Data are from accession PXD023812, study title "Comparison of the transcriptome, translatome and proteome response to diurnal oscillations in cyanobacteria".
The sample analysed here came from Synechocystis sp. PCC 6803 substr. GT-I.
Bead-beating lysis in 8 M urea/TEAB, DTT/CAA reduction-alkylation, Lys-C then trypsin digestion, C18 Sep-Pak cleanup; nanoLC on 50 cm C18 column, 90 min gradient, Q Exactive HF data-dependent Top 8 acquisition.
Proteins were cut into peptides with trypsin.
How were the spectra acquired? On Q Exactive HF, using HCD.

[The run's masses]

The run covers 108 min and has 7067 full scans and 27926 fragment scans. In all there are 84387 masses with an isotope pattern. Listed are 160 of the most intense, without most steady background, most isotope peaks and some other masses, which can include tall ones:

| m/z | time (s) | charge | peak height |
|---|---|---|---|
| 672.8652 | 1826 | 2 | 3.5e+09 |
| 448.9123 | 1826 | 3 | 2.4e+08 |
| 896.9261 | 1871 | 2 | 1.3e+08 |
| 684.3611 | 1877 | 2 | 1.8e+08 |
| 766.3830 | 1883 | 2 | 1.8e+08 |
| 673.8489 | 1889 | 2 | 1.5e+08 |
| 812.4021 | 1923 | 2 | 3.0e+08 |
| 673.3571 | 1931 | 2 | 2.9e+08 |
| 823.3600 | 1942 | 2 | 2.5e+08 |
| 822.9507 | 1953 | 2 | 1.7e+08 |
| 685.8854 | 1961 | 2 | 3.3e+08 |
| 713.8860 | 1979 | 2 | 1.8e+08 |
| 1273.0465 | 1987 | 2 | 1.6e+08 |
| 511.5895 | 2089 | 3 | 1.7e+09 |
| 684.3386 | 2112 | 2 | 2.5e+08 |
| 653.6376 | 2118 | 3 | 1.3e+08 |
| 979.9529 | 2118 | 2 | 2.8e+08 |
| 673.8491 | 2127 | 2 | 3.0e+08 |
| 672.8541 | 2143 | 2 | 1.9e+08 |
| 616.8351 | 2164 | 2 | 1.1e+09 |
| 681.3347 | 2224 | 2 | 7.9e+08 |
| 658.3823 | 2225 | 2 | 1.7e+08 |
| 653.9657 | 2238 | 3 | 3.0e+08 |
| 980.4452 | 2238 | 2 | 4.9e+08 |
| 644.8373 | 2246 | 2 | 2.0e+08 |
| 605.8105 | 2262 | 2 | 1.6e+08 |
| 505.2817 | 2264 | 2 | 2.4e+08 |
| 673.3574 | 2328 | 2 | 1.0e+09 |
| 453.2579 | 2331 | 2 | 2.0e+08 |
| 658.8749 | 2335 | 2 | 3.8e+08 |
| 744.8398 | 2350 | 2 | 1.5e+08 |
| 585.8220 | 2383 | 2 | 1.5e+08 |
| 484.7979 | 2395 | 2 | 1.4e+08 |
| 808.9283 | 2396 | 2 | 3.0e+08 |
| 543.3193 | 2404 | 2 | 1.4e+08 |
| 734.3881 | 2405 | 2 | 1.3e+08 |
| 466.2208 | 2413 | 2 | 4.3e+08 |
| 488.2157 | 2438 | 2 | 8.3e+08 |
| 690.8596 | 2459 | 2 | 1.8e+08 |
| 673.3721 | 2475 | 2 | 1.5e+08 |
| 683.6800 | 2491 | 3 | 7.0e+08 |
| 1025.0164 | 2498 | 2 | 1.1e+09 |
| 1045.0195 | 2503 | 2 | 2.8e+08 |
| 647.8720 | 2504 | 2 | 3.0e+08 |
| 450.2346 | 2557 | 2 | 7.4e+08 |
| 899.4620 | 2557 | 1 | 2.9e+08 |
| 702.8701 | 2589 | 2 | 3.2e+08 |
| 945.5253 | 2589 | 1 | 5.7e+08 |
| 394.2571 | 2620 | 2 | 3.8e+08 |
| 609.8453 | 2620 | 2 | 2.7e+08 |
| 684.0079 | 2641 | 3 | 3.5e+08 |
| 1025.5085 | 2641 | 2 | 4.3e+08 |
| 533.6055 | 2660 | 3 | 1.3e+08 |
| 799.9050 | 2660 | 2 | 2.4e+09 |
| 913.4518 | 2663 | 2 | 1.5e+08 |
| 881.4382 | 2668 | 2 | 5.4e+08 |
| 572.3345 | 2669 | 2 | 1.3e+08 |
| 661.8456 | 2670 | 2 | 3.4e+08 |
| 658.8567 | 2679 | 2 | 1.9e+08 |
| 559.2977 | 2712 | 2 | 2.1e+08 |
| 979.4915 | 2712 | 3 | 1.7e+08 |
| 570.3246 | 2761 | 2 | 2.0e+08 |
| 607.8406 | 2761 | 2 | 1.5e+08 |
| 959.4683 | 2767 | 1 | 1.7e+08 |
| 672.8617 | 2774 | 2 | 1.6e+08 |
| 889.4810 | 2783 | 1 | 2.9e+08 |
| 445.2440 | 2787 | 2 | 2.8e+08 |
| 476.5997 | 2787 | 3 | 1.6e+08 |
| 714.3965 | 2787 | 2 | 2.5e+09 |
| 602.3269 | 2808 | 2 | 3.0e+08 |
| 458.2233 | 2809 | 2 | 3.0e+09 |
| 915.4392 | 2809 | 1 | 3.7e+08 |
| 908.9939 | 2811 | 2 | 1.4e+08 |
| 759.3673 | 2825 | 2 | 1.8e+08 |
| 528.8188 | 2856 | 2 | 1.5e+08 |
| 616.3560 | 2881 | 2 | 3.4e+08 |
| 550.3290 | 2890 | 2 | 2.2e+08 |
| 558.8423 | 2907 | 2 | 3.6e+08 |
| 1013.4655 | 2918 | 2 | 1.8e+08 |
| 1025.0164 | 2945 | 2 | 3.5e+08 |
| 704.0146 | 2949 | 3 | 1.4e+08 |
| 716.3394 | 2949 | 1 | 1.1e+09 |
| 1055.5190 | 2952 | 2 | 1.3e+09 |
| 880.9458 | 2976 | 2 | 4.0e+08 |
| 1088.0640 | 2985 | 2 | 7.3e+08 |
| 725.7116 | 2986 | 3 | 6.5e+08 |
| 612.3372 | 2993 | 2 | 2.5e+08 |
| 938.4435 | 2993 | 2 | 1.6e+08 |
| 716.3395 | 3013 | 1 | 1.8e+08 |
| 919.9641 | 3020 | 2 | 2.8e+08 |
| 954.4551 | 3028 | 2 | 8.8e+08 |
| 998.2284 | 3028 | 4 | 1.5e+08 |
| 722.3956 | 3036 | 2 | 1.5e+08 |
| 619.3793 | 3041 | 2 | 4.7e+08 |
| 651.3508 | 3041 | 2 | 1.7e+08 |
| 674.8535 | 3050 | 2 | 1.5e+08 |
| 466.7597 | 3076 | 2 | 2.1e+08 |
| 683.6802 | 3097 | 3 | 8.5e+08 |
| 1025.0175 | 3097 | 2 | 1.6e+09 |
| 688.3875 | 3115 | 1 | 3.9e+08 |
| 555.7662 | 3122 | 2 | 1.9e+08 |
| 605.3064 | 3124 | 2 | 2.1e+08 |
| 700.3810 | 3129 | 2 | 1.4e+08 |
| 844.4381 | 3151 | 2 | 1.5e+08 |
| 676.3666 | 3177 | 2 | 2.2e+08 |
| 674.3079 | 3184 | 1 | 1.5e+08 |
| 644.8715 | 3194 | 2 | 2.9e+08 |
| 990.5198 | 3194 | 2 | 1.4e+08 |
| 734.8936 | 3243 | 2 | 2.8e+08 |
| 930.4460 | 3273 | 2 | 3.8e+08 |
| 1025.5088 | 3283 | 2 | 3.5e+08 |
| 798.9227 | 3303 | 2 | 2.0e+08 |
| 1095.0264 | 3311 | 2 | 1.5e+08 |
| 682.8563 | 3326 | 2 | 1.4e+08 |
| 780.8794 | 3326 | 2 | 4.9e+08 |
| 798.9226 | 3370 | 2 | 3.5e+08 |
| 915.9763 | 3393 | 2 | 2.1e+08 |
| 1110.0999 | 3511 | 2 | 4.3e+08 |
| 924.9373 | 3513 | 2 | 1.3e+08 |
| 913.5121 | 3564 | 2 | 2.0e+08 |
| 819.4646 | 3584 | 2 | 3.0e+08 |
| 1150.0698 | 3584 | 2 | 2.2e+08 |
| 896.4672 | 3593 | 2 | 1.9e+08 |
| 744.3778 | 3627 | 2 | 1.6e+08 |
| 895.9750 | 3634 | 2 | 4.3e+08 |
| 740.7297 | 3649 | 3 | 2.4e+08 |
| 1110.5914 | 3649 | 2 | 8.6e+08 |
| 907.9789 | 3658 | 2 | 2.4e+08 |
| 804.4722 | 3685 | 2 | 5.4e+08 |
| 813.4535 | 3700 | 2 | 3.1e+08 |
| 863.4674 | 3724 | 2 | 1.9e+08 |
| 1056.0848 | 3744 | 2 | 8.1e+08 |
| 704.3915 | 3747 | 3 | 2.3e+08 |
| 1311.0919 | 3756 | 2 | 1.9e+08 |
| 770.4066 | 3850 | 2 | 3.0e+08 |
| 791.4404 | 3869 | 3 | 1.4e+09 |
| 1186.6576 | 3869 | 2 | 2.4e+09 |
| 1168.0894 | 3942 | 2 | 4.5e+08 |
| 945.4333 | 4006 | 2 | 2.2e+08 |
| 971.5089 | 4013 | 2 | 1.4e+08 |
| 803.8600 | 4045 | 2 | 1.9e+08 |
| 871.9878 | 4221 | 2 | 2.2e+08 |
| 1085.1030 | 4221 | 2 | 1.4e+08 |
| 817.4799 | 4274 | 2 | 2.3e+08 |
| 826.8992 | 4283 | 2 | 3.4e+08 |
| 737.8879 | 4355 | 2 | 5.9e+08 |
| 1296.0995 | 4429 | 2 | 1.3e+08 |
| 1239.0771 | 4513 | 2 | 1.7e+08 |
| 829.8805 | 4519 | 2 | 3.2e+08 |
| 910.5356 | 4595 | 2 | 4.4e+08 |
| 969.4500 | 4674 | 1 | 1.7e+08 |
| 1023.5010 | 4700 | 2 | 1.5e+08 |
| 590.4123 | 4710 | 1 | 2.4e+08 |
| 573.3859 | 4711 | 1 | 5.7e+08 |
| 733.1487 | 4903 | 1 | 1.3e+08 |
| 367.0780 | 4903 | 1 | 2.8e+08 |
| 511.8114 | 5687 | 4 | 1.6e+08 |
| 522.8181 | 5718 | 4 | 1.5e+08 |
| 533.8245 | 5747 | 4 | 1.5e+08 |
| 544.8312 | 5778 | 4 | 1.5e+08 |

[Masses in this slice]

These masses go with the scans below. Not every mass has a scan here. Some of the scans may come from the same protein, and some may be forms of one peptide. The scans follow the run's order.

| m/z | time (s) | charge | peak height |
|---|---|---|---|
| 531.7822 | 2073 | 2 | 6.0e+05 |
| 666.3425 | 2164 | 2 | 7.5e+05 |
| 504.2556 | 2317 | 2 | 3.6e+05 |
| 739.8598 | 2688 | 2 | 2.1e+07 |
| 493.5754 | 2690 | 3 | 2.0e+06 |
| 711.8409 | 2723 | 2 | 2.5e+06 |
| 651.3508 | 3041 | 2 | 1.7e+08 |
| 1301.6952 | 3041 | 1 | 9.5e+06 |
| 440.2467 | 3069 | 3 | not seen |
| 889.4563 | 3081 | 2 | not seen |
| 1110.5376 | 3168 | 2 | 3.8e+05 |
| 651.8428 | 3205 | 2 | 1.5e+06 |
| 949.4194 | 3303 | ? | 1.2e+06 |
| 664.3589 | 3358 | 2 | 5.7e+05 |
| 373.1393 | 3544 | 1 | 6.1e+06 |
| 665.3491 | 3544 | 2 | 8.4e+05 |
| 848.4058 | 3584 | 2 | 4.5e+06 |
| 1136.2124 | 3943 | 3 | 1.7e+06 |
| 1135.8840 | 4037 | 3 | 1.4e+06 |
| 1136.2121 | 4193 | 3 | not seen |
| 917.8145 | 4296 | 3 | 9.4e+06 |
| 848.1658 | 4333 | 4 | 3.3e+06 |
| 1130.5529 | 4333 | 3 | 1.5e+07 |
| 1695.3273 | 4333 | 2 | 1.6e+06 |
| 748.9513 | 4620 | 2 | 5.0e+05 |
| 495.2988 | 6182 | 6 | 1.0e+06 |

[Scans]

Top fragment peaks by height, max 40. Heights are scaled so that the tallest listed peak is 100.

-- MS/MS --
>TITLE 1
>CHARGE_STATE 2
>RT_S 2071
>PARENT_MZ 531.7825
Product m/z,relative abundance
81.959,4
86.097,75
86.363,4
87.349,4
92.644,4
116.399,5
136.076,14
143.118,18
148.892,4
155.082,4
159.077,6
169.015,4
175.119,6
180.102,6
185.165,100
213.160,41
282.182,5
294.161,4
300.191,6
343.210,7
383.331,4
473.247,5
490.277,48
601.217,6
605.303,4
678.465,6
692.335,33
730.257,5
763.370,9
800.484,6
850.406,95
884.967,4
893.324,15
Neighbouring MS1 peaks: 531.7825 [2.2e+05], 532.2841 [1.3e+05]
Rank 1: VLSASDFPAR
How sure: 99%
Interpreted peaks: 175.119 y1; 343.210 y3; 490.277 y4; 605.303 y5; 692.335 y6; 763.370 y7; 850.406 y8; 213.160 b2; 300.191 b3; 473.247 y4-NH3; 282.182 b3-H2O; 185.165 a2; 159.077 int. SA; 86.097 imm L/I

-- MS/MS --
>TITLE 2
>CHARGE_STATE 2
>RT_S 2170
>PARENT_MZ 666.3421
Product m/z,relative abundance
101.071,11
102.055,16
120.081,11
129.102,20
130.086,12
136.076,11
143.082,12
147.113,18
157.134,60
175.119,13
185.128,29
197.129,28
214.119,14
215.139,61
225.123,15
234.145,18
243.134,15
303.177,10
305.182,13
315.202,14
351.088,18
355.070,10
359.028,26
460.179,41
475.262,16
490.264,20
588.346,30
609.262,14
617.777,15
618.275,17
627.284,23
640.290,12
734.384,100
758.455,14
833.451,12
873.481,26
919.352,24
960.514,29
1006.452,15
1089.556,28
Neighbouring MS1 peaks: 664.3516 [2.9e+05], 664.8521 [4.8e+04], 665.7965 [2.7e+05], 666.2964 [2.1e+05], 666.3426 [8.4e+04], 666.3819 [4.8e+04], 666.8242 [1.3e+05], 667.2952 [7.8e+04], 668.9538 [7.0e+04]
Rank 1: EIESN[Deamidated]GILTQAR
How sure: 99%
Interpreted peaks: 175.119 y1; 475.262 y4; 588.346 y5; 758.455 y7; 873.481 y8; 960.514 y9; 1089.556 y10; 243.134 b2; 225.123 b2-H2O; 102.055 a1; 215.139 a2; 101.071 imm Q

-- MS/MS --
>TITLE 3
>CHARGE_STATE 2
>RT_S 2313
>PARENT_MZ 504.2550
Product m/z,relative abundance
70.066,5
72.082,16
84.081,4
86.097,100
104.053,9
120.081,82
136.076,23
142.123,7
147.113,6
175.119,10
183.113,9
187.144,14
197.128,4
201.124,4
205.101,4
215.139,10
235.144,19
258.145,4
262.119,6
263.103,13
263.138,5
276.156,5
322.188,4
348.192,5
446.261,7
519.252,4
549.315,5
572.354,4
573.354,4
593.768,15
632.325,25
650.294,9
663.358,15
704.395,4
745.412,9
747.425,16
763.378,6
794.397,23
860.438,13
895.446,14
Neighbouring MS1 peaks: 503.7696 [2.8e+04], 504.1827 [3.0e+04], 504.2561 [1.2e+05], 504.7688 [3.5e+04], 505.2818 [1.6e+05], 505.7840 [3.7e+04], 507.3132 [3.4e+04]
Rank 1: FN[Deamidated]LGEGIEK
How sure: 99%
Interpreted peaks: 147.113 y1; 276.156 y2; 446.261 y4; 632.325 y6; 745.412 y7; 860.438 y8; 263.103 b2; 258.145 y2-H2O; 348.192 a3; 84.081 imm K-NH3; 86.097 imm L/I; 120.081 imm F

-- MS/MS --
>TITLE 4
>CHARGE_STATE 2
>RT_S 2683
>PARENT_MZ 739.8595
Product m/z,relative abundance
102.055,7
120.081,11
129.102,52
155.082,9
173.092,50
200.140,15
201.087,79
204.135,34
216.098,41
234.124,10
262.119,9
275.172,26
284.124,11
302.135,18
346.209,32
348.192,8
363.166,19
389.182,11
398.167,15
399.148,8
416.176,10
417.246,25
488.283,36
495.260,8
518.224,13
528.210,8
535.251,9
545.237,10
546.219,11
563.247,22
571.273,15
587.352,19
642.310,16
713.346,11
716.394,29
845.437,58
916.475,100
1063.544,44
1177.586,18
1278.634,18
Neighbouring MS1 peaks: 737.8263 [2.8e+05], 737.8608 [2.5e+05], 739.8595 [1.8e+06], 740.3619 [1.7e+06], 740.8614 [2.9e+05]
Rank 1: AETNFAEEVAAAAKG
How sure: 99%
Interpreted peaks: 204.135 y2; 275.172 y3; 346.209 y4; 417.246 y5; 488.283 y6; 587.352 y7; 716.394 y8; 845.437 y9; 916.475 y10; 1063.544 y11; 1177.586 y12; 1278.634 y13; 201.087 b2; 302.135 b3; 416.176 b4; 563.247 b5; 284.124 b3-H2O; 398.167 b4-H2O; 399.148 b4-NH3; 545.237 b5-H2O; 546.219 b5-NH3; 173.092 a2; 535.251 a5; 200.140 int. AK; 216.098 int. TN; 234.124 int. NF-CO; 262.119 int. NF; 363.166 int. TNF; 102.055 imm E; 120.081 imm F

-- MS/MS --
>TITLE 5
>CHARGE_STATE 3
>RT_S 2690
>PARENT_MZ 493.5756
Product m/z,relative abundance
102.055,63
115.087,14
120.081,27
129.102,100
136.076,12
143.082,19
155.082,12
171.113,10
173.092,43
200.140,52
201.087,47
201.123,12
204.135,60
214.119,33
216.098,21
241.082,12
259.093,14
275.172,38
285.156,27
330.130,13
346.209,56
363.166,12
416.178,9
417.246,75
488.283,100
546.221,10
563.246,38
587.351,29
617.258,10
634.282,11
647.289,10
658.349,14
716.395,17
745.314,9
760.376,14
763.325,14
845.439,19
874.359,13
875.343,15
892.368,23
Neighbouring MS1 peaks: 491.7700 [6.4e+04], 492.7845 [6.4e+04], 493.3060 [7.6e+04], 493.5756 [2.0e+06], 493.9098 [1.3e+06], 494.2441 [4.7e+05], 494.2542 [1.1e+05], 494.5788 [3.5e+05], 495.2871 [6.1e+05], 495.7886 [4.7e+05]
Same neutral mass as scan 4, in a different charge state and at about the same time. Shared peaks include that scan's y2, y3, y4, y5, y6, y7, y8 and y9.
Rank 1: AETNFAEEVAAAAKG
How sure: 99%
Interpreted peaks: 204.135 y2; 275.172 y3; 346.209 y4; 417.246 y5; 488.283 y6; 587.351 y7; 716.395 y8; 845.439 y9; 201.087 b2; 416.178 b4; 563.246 b5; 634.282 b6; 763.325 b7; 892.368 b8; 546.221 b5-NH3; 617.258 b6-NH3; 745.314 b7-H2O; 874.359 b8-H2O; 875.343 b8-NH3; 173.092 a2; 115.087 int. AA-CO; 143.082 int. AA; 171.113 int. VA; 200.140 int. AK; 214.119 int. AAA; 216.098 int. TN; 241.082 int. EE-H2O; 259.093 int. EE; 285.156 int. AAAA; 330.130 int. AEE; 363.166 int. TNF; 102.055 imm E; 120.081 imm F

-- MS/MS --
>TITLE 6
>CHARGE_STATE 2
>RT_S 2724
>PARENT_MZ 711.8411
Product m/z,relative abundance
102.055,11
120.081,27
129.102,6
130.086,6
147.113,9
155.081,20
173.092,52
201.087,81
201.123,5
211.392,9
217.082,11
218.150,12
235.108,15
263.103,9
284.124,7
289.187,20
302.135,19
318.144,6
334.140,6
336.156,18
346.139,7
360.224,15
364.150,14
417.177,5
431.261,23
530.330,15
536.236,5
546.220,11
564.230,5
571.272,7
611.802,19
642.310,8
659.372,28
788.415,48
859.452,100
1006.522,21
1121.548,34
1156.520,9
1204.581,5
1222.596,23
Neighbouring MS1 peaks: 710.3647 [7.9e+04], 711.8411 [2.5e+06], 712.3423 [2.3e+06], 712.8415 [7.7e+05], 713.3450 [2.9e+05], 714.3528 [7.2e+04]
Against scan 4, the neutral mass is about 56.04 Da lighter. Recurring here: scan 4's b2 and b3. Shifted by that mass: that scan's y12 to 1121.548 (y11 here), y13 to 1222.596 (y12 here).
Rank 1: AETN[Deamidated]FAEEVAAAAK
How sure: 99%
Interpreted peaks: 147.113 y1; 218.150 y2; 289.187 y3; 360.224 y4; 431.261 y5; 530.330 y6; 659.372 y7; 788.415 y8; 859.452 y9; 1006.522 y10; 1121.548 y11; 1222.596 y12; 611.802 y12++; 201.087 b2; 302.135 b3; 564.230 b5; 129.102 y1-H2O; 130.086 y1-NH3; 201.123 y2-NH3; 1204.581 y12-H2O; 284.124 b3-H2O; 546.220 b5-H2O; 173.092 a2; 536.236 a5; 217.082 int. TN[Deamidated]; 235.108 int. N[Deamidated]F-CO; 263.103 int. N[Deamidated]F; 334.140 int. N[Deamidated]FA; 346.139 int. TN[Deamidated]F-H2O; 364.150 int. TN[Deamidated]F; 102.055 imm E; 120.081 imm F

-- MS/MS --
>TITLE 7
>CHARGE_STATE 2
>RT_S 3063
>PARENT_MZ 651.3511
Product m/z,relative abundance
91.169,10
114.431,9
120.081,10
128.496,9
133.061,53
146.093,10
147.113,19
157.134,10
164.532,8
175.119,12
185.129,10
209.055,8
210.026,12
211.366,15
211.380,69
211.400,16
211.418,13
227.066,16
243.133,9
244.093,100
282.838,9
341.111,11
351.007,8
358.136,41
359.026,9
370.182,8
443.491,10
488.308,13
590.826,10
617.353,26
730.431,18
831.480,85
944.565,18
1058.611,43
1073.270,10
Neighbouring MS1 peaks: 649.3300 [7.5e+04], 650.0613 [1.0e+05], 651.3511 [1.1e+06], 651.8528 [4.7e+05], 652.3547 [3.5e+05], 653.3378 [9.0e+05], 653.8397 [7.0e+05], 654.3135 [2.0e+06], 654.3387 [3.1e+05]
Rank 1: DQNLTIEELVK
How sure: 99%
Interpreted peaks: 147.113 y1; 488.308 y4; 617.353 y5; 730.431 y6; 831.480 y7; 944.565 y8; 1058.611 y9; 244.093 b2; 358.136 b3; 227.066 b2-NH3; 341.111 b3-NH3; 243.133 int. IE

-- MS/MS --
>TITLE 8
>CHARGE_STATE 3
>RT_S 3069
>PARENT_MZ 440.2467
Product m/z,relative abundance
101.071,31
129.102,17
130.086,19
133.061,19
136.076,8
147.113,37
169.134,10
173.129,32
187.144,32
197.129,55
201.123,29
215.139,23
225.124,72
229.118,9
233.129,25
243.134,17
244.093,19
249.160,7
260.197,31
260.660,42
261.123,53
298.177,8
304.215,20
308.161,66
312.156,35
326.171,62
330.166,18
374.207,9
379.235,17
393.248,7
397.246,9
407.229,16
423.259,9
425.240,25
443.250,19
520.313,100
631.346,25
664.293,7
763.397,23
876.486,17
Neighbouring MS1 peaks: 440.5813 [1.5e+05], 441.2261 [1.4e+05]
Rank 1: ELSLLDQPYIK
How sure: 99%
Interpreted peaks: 147.113 y1; 260.197 y2; 423.259 y3; 520.313 y4; 260.660 y4++; 763.397 y6; 876.486 y7; 243.134 b2; 330.166 b3; 443.250 b4; 129.102 y1-H2O; 130.086 y1-NH3; 631.346 y5-NH3; 225.124 b2-H2O; 312.156 b3-H2O; 425.240 b4-H2O; 215.139 a2; 173.129 int. LS-CO; 201.123 int. LS; 229.118 int. LD; 233.129 int. PY-CO; 244.093 int. DQ; 261.123 int. PY; 374.207 int. PYI; 101.071 imm Q; 136.076 imm Y

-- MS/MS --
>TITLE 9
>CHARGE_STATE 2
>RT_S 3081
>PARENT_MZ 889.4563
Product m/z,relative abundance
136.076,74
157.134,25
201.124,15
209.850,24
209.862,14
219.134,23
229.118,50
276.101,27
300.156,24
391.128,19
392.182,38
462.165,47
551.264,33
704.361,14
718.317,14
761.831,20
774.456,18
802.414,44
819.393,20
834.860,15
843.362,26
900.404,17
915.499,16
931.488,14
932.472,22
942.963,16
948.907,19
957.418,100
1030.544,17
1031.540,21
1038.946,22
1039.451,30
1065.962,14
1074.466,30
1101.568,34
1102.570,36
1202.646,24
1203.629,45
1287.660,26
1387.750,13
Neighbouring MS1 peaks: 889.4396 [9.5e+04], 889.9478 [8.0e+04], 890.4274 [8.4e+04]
Rank 1: VEYVSVADIPQEMVAK
How sure: 90%
Interpreted peaks: 802.414 y7; 915.499 y8; 1101.568 y10; 1287.660 y12; 229.118 b2; 392.182 b3; 201.124 a2; 300.156 int. ADI; 136.076 imm Y; 1102.570 y10 iso1

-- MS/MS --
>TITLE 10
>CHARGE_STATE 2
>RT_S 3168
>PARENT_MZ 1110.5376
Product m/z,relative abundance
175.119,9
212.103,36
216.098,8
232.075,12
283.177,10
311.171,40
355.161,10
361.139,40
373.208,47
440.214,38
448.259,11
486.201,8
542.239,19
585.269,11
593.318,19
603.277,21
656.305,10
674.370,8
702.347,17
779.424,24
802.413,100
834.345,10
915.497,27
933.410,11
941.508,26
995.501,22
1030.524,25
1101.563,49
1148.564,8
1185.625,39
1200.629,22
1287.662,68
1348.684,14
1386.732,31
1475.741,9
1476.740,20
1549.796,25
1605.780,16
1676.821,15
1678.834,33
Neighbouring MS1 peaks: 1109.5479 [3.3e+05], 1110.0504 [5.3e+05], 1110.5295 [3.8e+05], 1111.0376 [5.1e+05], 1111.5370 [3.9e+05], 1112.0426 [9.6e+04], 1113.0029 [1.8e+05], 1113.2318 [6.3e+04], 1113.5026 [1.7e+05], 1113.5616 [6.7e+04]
Relative to scan 9, this peptide measures about 442.16 Da heavier. Recurring here: scan 9's y7, y8, y10 and y12. Moved by the same mass: scan 9's b3 to 834.345 (b7 here).
Rank 1: AC[Carbamidomethyl]PNVEYVSVADIPQEMVAK
How sure: 99%
Interpreted peaks: 448.259 y4; 802.413 y7; 915.497 y8; 1030.524 y9; 1101.563 y10; 1200.629 y11; 1287.662 y12; 1386.732 y13; 1549.796 y14; 1678.834 y15; 232.075 b2; 542.239 b5; 834.345 b7; 933.410 b8; 212.103 int. PN; 311.171 int. PNV; 355.161 int. PQE; 440.214 int. PNVE; 486.201 int. PQEM; 585.269 int. PQEMV; 603.277 int. PNVEY; 656.305 int. PQEMVA; 702.347 int. PNVEYV

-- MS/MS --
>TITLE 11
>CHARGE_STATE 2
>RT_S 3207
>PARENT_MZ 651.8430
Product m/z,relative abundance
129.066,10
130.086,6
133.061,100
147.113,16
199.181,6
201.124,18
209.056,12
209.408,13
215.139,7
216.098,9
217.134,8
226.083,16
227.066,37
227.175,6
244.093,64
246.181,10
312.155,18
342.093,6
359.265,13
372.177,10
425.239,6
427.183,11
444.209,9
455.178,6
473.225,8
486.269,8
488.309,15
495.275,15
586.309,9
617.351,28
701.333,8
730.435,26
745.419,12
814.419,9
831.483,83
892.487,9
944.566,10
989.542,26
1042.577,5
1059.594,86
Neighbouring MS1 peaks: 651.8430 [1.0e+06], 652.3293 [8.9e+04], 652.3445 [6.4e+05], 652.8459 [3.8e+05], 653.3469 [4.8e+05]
Against scan 7, the neutral mass is about 0.98 Da heavier. The peaks in common include that scan's b2, y1, y4, y5, y6, y7 and y8. Moved by the same mass: scan 7's y9 to 1059.594.
Rank 1: DQN[Deamidated]LTIEELVK
How sure: 99%
Interpreted peaks: 147.113 y1; 246.181 y2; 359.265 y3; 488.309 y4; 617.351 y5; 730.435 y6; 831.483 y7; 944.566 y8; 1059.594 y9; 244.093 b2; 130.086 y1-NH3; 1042.577 y9-NH3; 226.083 b2-H2O; 227.066 b2-NH3; 342.093 b3-NH3; 455.178 b4-NH3; 216.098 a2; 215.139 int. LT; 372.177 int. IEE; 473.225 int. TIEE

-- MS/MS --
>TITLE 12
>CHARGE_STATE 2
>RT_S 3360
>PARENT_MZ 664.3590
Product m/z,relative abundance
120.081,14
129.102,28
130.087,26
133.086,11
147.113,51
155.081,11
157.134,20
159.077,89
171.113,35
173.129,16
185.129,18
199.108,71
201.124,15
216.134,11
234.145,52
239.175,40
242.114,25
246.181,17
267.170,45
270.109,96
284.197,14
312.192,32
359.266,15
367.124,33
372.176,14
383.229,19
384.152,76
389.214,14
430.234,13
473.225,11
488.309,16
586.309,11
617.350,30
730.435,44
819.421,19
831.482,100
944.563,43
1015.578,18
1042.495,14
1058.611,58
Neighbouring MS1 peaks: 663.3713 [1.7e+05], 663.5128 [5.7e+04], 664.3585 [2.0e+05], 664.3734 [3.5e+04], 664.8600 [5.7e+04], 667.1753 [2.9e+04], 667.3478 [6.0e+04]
Relative to scan 7, the neutral mass is about 26.02 Da heavier. Recurring here: scan 7's y1, y4, y5, y6, y7, y8 and y9. Moved by the same mass: that scan's b2 to 270.109, b3 to 384.152.
Rank 1: [Delta:H(2)C(2)]-DQNLTIEELVK
How sure: 80%
Interpreted peaks: 147.113 y1; 246.181 y2; 359.266 y3; 488.309 y4; 617.350 y5; 730.435 y6; 831.482 y7; 944.563 y8; 1058.611 y9; 270.109 b2; 384.152 b3; 129.102 y1-H2O; 130.087 y1-NH3; 367.124 b3-NH3; 242.114 a2; 372.176 int. IEE; 473.225 int. TIEE

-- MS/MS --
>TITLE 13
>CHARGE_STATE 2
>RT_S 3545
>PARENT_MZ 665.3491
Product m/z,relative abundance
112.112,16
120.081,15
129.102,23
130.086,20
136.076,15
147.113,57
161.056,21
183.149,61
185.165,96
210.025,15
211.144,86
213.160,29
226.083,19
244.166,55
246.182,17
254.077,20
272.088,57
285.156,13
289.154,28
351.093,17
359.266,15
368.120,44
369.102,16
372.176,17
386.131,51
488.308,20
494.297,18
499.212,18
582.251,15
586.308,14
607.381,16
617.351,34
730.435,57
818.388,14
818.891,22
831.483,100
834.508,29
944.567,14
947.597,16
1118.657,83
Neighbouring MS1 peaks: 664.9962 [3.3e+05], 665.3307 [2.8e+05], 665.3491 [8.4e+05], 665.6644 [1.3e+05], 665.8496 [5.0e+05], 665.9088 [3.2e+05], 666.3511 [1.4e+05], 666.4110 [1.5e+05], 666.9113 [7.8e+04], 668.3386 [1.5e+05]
Relative to scan 7, the neutral mass is about 28.00 Da heavier. Recurring here: that scan's y1, y4, y5, y6, y7 and y8. Moved by the same mass: scan 7's b2 to 272.088, b3 to 386.131.
Rank 1: [Formyl]-DQNLTIEELVK
How sure: 80%
Interpreted peaks: 147.113 y1; 246.182 y2; 359.266 y3; 488.308 y4; 617.351 y5; 730.435 y6; 831.483 y7; 944.567 y8; 272.088 b2; 386.131 b3; 499.212 b4; 129.102 y1-H2O; 130.086 y1-NH3; 254.077 b2-H2O; 368.120 b3-H2O; 369.102 b3-NH3; 582.251 b5-H2O; 185.165 int. LV-CO; 213.160 int. LV; 372.176 int. IEE

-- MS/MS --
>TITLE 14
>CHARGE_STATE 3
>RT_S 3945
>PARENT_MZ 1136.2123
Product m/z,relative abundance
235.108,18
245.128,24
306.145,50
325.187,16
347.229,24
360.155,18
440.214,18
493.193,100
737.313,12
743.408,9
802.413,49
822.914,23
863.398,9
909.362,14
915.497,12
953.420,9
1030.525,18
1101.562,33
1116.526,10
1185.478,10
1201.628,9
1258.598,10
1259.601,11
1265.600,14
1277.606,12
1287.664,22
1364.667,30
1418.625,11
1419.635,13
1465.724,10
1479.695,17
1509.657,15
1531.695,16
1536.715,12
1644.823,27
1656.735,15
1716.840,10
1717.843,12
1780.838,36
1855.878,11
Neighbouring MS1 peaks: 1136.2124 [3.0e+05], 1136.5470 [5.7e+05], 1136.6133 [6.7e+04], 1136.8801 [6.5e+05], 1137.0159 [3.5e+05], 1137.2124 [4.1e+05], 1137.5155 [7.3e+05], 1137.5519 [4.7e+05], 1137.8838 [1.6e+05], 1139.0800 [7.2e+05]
Relative to scan 10, this peptide measures about 1186.55 Da heavier. Shared peaks include scan 10's y7, y8, y9, y10 and y12. Shifted by that mass: that scan's b2 to 1418.625 (b13 here).
Rank 1: DLVN[Deamidated]DVAM[Oxidation]QIAAC[Carbamidomethyl]PNVEYVSVADIPQEMVAK
How sure: 65%
Lower-ranked matches: DLVNDVAM[Oxidation]Q[Deamidated]IAAC[Carbamidomethyl]PNVEYVSVADIPQEMVAK 10%
Interpreted peaks, taking the likeliest candidate: 802.413 y7; 915.497 y8; 1030.525 y9; 1101.562 y10; 1287.664 y12; 1116.526 b10; 1258.598 b12; 1418.625 b13; 440.214 int. PNVE; 1259.601 b12 iso1; 1419.635 b13 iso1

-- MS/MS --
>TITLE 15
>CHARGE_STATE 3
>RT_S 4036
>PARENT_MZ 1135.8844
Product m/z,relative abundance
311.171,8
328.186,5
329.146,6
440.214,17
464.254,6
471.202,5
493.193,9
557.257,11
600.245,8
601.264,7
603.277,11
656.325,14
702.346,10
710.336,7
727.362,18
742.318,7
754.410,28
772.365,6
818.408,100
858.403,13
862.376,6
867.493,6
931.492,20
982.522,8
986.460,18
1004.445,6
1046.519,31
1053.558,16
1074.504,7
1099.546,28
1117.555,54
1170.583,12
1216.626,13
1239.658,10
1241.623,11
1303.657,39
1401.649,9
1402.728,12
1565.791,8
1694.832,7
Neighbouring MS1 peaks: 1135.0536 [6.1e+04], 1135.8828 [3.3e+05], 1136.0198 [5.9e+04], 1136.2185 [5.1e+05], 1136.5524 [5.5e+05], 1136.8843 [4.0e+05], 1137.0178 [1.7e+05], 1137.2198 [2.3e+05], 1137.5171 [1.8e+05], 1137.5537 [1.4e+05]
Rank 1: DLVNDVAMQIAAC[Carbamidomethyl]PNVEYVSVADIPQEM[Oxidation]VAK
How sure: 99%
Interpreted peaks: 464.254 y4; 818.408 y7; 931.492 y8; 1046.519 y9; 1117.555 y10; 1216.626 y11; 1303.657 y12; 1402.728 y13; 1565.791 y14; 1694.832 y15; 328.186 b3; 557.257 b5; 656.325 b6; 727.362 b7; 858.403 b8; 986.460 b9; 1099.546 b10; 1170.583 b11; 1241.623 b12; 1401.649 b13; 754.410 y7-CH4SO; 867.493 y8-CH4SO; 982.522 y9-CH4SO; 1053.558 y10-CH4SO; 1239.658 y12-CH4SO; 1074.504 y19-NH3++; 710.336 b7-NH3; 311.171 int. PNV; 329.146 int. VND; 440.214 int. PNVE; 471.202 int. C[Carbamidomethyl]PNV; 601.264 int. PQEM[Oxidation]V; 603.277 int. PNVEY; 702.346 int. PNVEYV

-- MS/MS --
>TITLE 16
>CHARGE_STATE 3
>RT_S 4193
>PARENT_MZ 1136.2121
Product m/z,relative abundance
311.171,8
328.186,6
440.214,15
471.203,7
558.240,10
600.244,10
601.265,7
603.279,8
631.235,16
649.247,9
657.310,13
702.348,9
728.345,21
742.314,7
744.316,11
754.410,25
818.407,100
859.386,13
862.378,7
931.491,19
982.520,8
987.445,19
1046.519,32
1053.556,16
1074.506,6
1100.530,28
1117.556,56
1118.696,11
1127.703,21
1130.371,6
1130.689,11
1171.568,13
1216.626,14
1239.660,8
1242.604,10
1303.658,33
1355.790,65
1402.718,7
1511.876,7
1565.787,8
Against scan 15, the neutral mass is about 0.98 Da heavier. The peaks in common include scan 15's y7, y8, y9, y10, y11, y12, y13 and y14. Shifted by that mass: that scan's b5 to 558.240, b6 to 657.310, b7 to 728.345, b8 to 859.386, b9 to 987.445.
Rank 1: DLVN[Deamidated]DVAMQIAAC[Carbamidomethyl]PNVEYVSVADIPQEM[Oxidation]VAK
How sure: 95%
Interpreted peaks: 818.407 y7; 931.491 y8; 1046.519 y9; 1117.556 y10; 1216.626 y11; 1303.658 y12; 1402.718 y13; 1565.787 y14; 328.186 b3; 558.240 b5; 657.310 b6; 728.345 b7; 859.386 b8; 987.445 b9; 1100.530 b10; 1171.568 b11; 1242.604 b12; 754.410 y7-CH4SO; 982.520 y9-CH4SO; 1053.556 y10-CH4SO; 1239.660 y12-CH4SO; 1074.506 y19-NH3++; 311.171 int. PNV; 440.214 int. PNVE; 471.203 int. C[Carbamidomethyl]PNV; 601.265 int. PQEM[Oxidation]V; 603.279 int. PNVEY; 702.348 int. PNVEYV

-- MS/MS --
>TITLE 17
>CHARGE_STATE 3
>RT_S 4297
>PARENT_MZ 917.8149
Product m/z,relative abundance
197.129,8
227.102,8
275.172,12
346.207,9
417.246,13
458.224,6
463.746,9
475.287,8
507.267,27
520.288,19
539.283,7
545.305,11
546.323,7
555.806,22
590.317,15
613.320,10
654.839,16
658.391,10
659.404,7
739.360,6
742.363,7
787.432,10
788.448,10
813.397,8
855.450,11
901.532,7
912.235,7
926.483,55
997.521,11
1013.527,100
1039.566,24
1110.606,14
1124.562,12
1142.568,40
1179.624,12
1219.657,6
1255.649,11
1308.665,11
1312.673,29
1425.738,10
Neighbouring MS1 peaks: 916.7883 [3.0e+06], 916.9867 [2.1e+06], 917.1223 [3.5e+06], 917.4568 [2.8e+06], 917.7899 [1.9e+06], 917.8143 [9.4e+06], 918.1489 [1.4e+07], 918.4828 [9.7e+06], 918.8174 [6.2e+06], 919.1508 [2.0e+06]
Rank 1: IPTTAELEAIASELGIEPEEIQAAQK
How sure: 98%
Interpreted peaks: 275.172 y2; 346.207 y3; 417.246 y4; 545.305 y5; 658.391 y6; 787.432 y7; 1013.527 y9; 507.267 y9++; 1142.568 y10; 1255.649 y11; 1312.673 y12; 613.320 b6; 855.450 b8; 926.483 b9; 1039.566 b10; 1110.606 b11; 1124.562 y10-H2O; 1179.624 b12-H2O; 1308.665 b13-H2O; 227.102 int. EP

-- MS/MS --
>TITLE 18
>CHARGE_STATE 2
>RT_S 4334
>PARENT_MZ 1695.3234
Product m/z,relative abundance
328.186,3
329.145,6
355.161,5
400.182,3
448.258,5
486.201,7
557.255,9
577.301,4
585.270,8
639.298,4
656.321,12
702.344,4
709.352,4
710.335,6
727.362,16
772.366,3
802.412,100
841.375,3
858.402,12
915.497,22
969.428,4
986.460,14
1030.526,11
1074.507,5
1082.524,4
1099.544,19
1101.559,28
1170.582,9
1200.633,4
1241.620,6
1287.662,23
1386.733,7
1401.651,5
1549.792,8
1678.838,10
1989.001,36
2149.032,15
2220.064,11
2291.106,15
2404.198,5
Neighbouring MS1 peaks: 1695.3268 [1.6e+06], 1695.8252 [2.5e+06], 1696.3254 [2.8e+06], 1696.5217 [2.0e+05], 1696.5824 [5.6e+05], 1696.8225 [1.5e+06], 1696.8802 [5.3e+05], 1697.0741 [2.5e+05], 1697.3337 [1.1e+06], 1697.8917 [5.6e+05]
Relative to scan 15, this peptide measures about 16.00 Da lighter. The peaks in common include scan 15's b6, b7, b8, b9, b10, b11, b12 and b13. Moved by the same mass: scan 15's y4 to 448.258, y7 to 802.412, y8 to 915.497, y9 to 1030.526, y10 to 1101.559.
Rank 1: DLVNDVAMQIAAC[Carbamidomethyl]PNVEYVSVADIPQEMVAK
How sure: 99%
Interpreted peaks: 448.258 y4; 577.301 y5; 802.412 y7; 915.497 y8; 1030.526 y9; 1101.559 y10; 1200.633 y11; 1287.662 y12; 1386.733 y13; 1549.792 y14; 1678.838 y15; 1989.001 y18; 2149.032 y19; 2220.064 y20; 2291.106 y21; 2404.198 y22; 328.186 b3; 557.255 b5; 656.321 b6; 727.362 b7; 858.402 b8; 986.460 b9; 1099.544 b10; 1170.582 b11; 1241.620 b12; 1401.651 b13; 639.298 b6-NH3; 709.352 b7-H2O; 710.335 b7-NH3; 841.375 b8-NH3; 969.428 b9-NH3; 1082.524 b10-NH3; 329.145 int. VND; 355.161 int. PQE; 400.182 int. NDVA; 486.201 int. PQEM; 585.270 int. PQEMV; 702.344 int. PNVEYV

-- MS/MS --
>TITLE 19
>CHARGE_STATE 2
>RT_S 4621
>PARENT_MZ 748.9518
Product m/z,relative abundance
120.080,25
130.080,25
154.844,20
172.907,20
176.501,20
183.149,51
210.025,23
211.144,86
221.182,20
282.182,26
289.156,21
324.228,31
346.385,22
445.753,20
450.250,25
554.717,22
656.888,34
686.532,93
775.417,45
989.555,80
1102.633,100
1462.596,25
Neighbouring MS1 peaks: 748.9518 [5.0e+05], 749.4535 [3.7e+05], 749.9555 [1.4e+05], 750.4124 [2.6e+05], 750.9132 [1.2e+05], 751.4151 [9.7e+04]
Rank 1: LAPLLTLLDTLADK
How sure: 90%
Interpreted peaks: 775.417 y7; 989.555 y9; 1102.633 y10; 656.888 y12++; 282.182 b3; 324.228 int. PLL

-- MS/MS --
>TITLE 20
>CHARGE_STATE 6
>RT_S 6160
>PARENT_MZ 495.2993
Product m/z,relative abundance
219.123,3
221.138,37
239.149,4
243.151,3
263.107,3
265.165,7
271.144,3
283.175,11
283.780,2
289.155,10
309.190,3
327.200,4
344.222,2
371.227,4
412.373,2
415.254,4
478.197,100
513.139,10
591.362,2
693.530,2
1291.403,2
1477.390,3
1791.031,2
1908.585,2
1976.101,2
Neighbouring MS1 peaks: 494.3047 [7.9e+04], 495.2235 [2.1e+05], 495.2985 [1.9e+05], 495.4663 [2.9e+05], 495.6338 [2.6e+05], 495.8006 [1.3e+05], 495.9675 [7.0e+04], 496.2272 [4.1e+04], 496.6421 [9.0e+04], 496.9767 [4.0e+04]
Rank 1: no confident match

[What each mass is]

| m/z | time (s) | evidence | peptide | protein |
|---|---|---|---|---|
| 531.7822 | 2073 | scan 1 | VLSASDFPAR | rimM |
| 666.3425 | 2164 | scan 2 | EIESN[Deamidated]GILTQAR | Auxin-induced protein (Q55493) |
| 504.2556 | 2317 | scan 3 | FN[Deamidated]LGEGIEK | tsf |
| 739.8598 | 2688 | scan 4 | AETNFAEEVAAAAKG | tsf |
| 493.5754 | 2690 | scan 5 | AETNFAEEVAAAAKG | tsf |
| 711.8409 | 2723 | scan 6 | AETN[Deamidated]FAEEVAAAAK | tsf |
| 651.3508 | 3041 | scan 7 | DQNLTIEELVK | tsf |
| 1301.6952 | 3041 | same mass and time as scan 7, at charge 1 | DQNLTIEELVK | tsf |
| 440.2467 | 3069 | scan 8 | ELSLLDQPYIK | tsf |
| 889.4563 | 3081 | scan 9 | VEYVSVADIPQEMVAK | tsf |
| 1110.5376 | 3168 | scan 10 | AC[Carbamidomethyl]PNVEYVSVADIPQEMVAK | tsf |
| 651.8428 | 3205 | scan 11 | DQN[Deamidated]LTIEELVK | tsf |
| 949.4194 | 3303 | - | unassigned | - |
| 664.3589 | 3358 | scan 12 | [Delta:H(2)C(2)]-DQNLTIEELVK (uncertain) | tsf, if the peptide is right |
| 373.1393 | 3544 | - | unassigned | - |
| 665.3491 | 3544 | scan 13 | [Formyl]-DQNLTIEELVK (uncertain) | tsf, if the peptide is right |
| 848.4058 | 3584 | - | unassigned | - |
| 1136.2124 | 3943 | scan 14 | DLVN[Deamidated]DVAM[Oxidation]QIAAC[Carbamidomethyl]PNVEYVSVADIPQEMVAK (uncertain) | tsf, if the peptide is right |
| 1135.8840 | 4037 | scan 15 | DLVNDVAMQIAAC[Carbamidomethyl]PNVEYVSVADIPQEM[Oxidation]VAK | tsf |
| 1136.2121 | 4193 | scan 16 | DLVN[Deamidated]DVAMQIAAC[Carbamidomethyl]PNVEYVSVADIPQEM[Oxidation]VAK | tsf |
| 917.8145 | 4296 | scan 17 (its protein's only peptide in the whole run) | IPTTAELEAIASELGIEPEEIQAAQK | Slr1809 protein (P73692) (rests on one peptide) |
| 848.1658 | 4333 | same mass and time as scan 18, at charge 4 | DLVNDVAMQIAAC[Carbamidomethyl]PNVEYVSVADIPQEMVAK | tsf |
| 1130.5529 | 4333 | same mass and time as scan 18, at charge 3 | DLVNDVAMQIAAC[Carbamidomethyl]PNVEYVSVADIPQEMVAK | tsf |
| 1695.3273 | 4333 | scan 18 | DLVNDVAMQIAAC[Carbamidomethyl]PNVEYVSVADIPQEMVAK | tsf |
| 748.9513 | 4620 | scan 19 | LAPLLTLLDTLADK | Auxin-induced protein (Q55493) |
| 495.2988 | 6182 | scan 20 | unassigned | - |

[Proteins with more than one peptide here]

- Scans 2 and 19: 2 peptides of Auxin-induced protein (slr0545, Q55493). These scans cover residues 186-197 and 244-257 of its 314 residues.
- Scans 3, 4, 5, 6, 7, 8, 9, 10, 11, 15, 16 and 18: 8 peptides of Elongation factor Ts (tsf, P74070). These scans cover residues 93-123, 156-177 and 195-218 of its 218 residues. Scans 12, 13 and 14 may belong here too.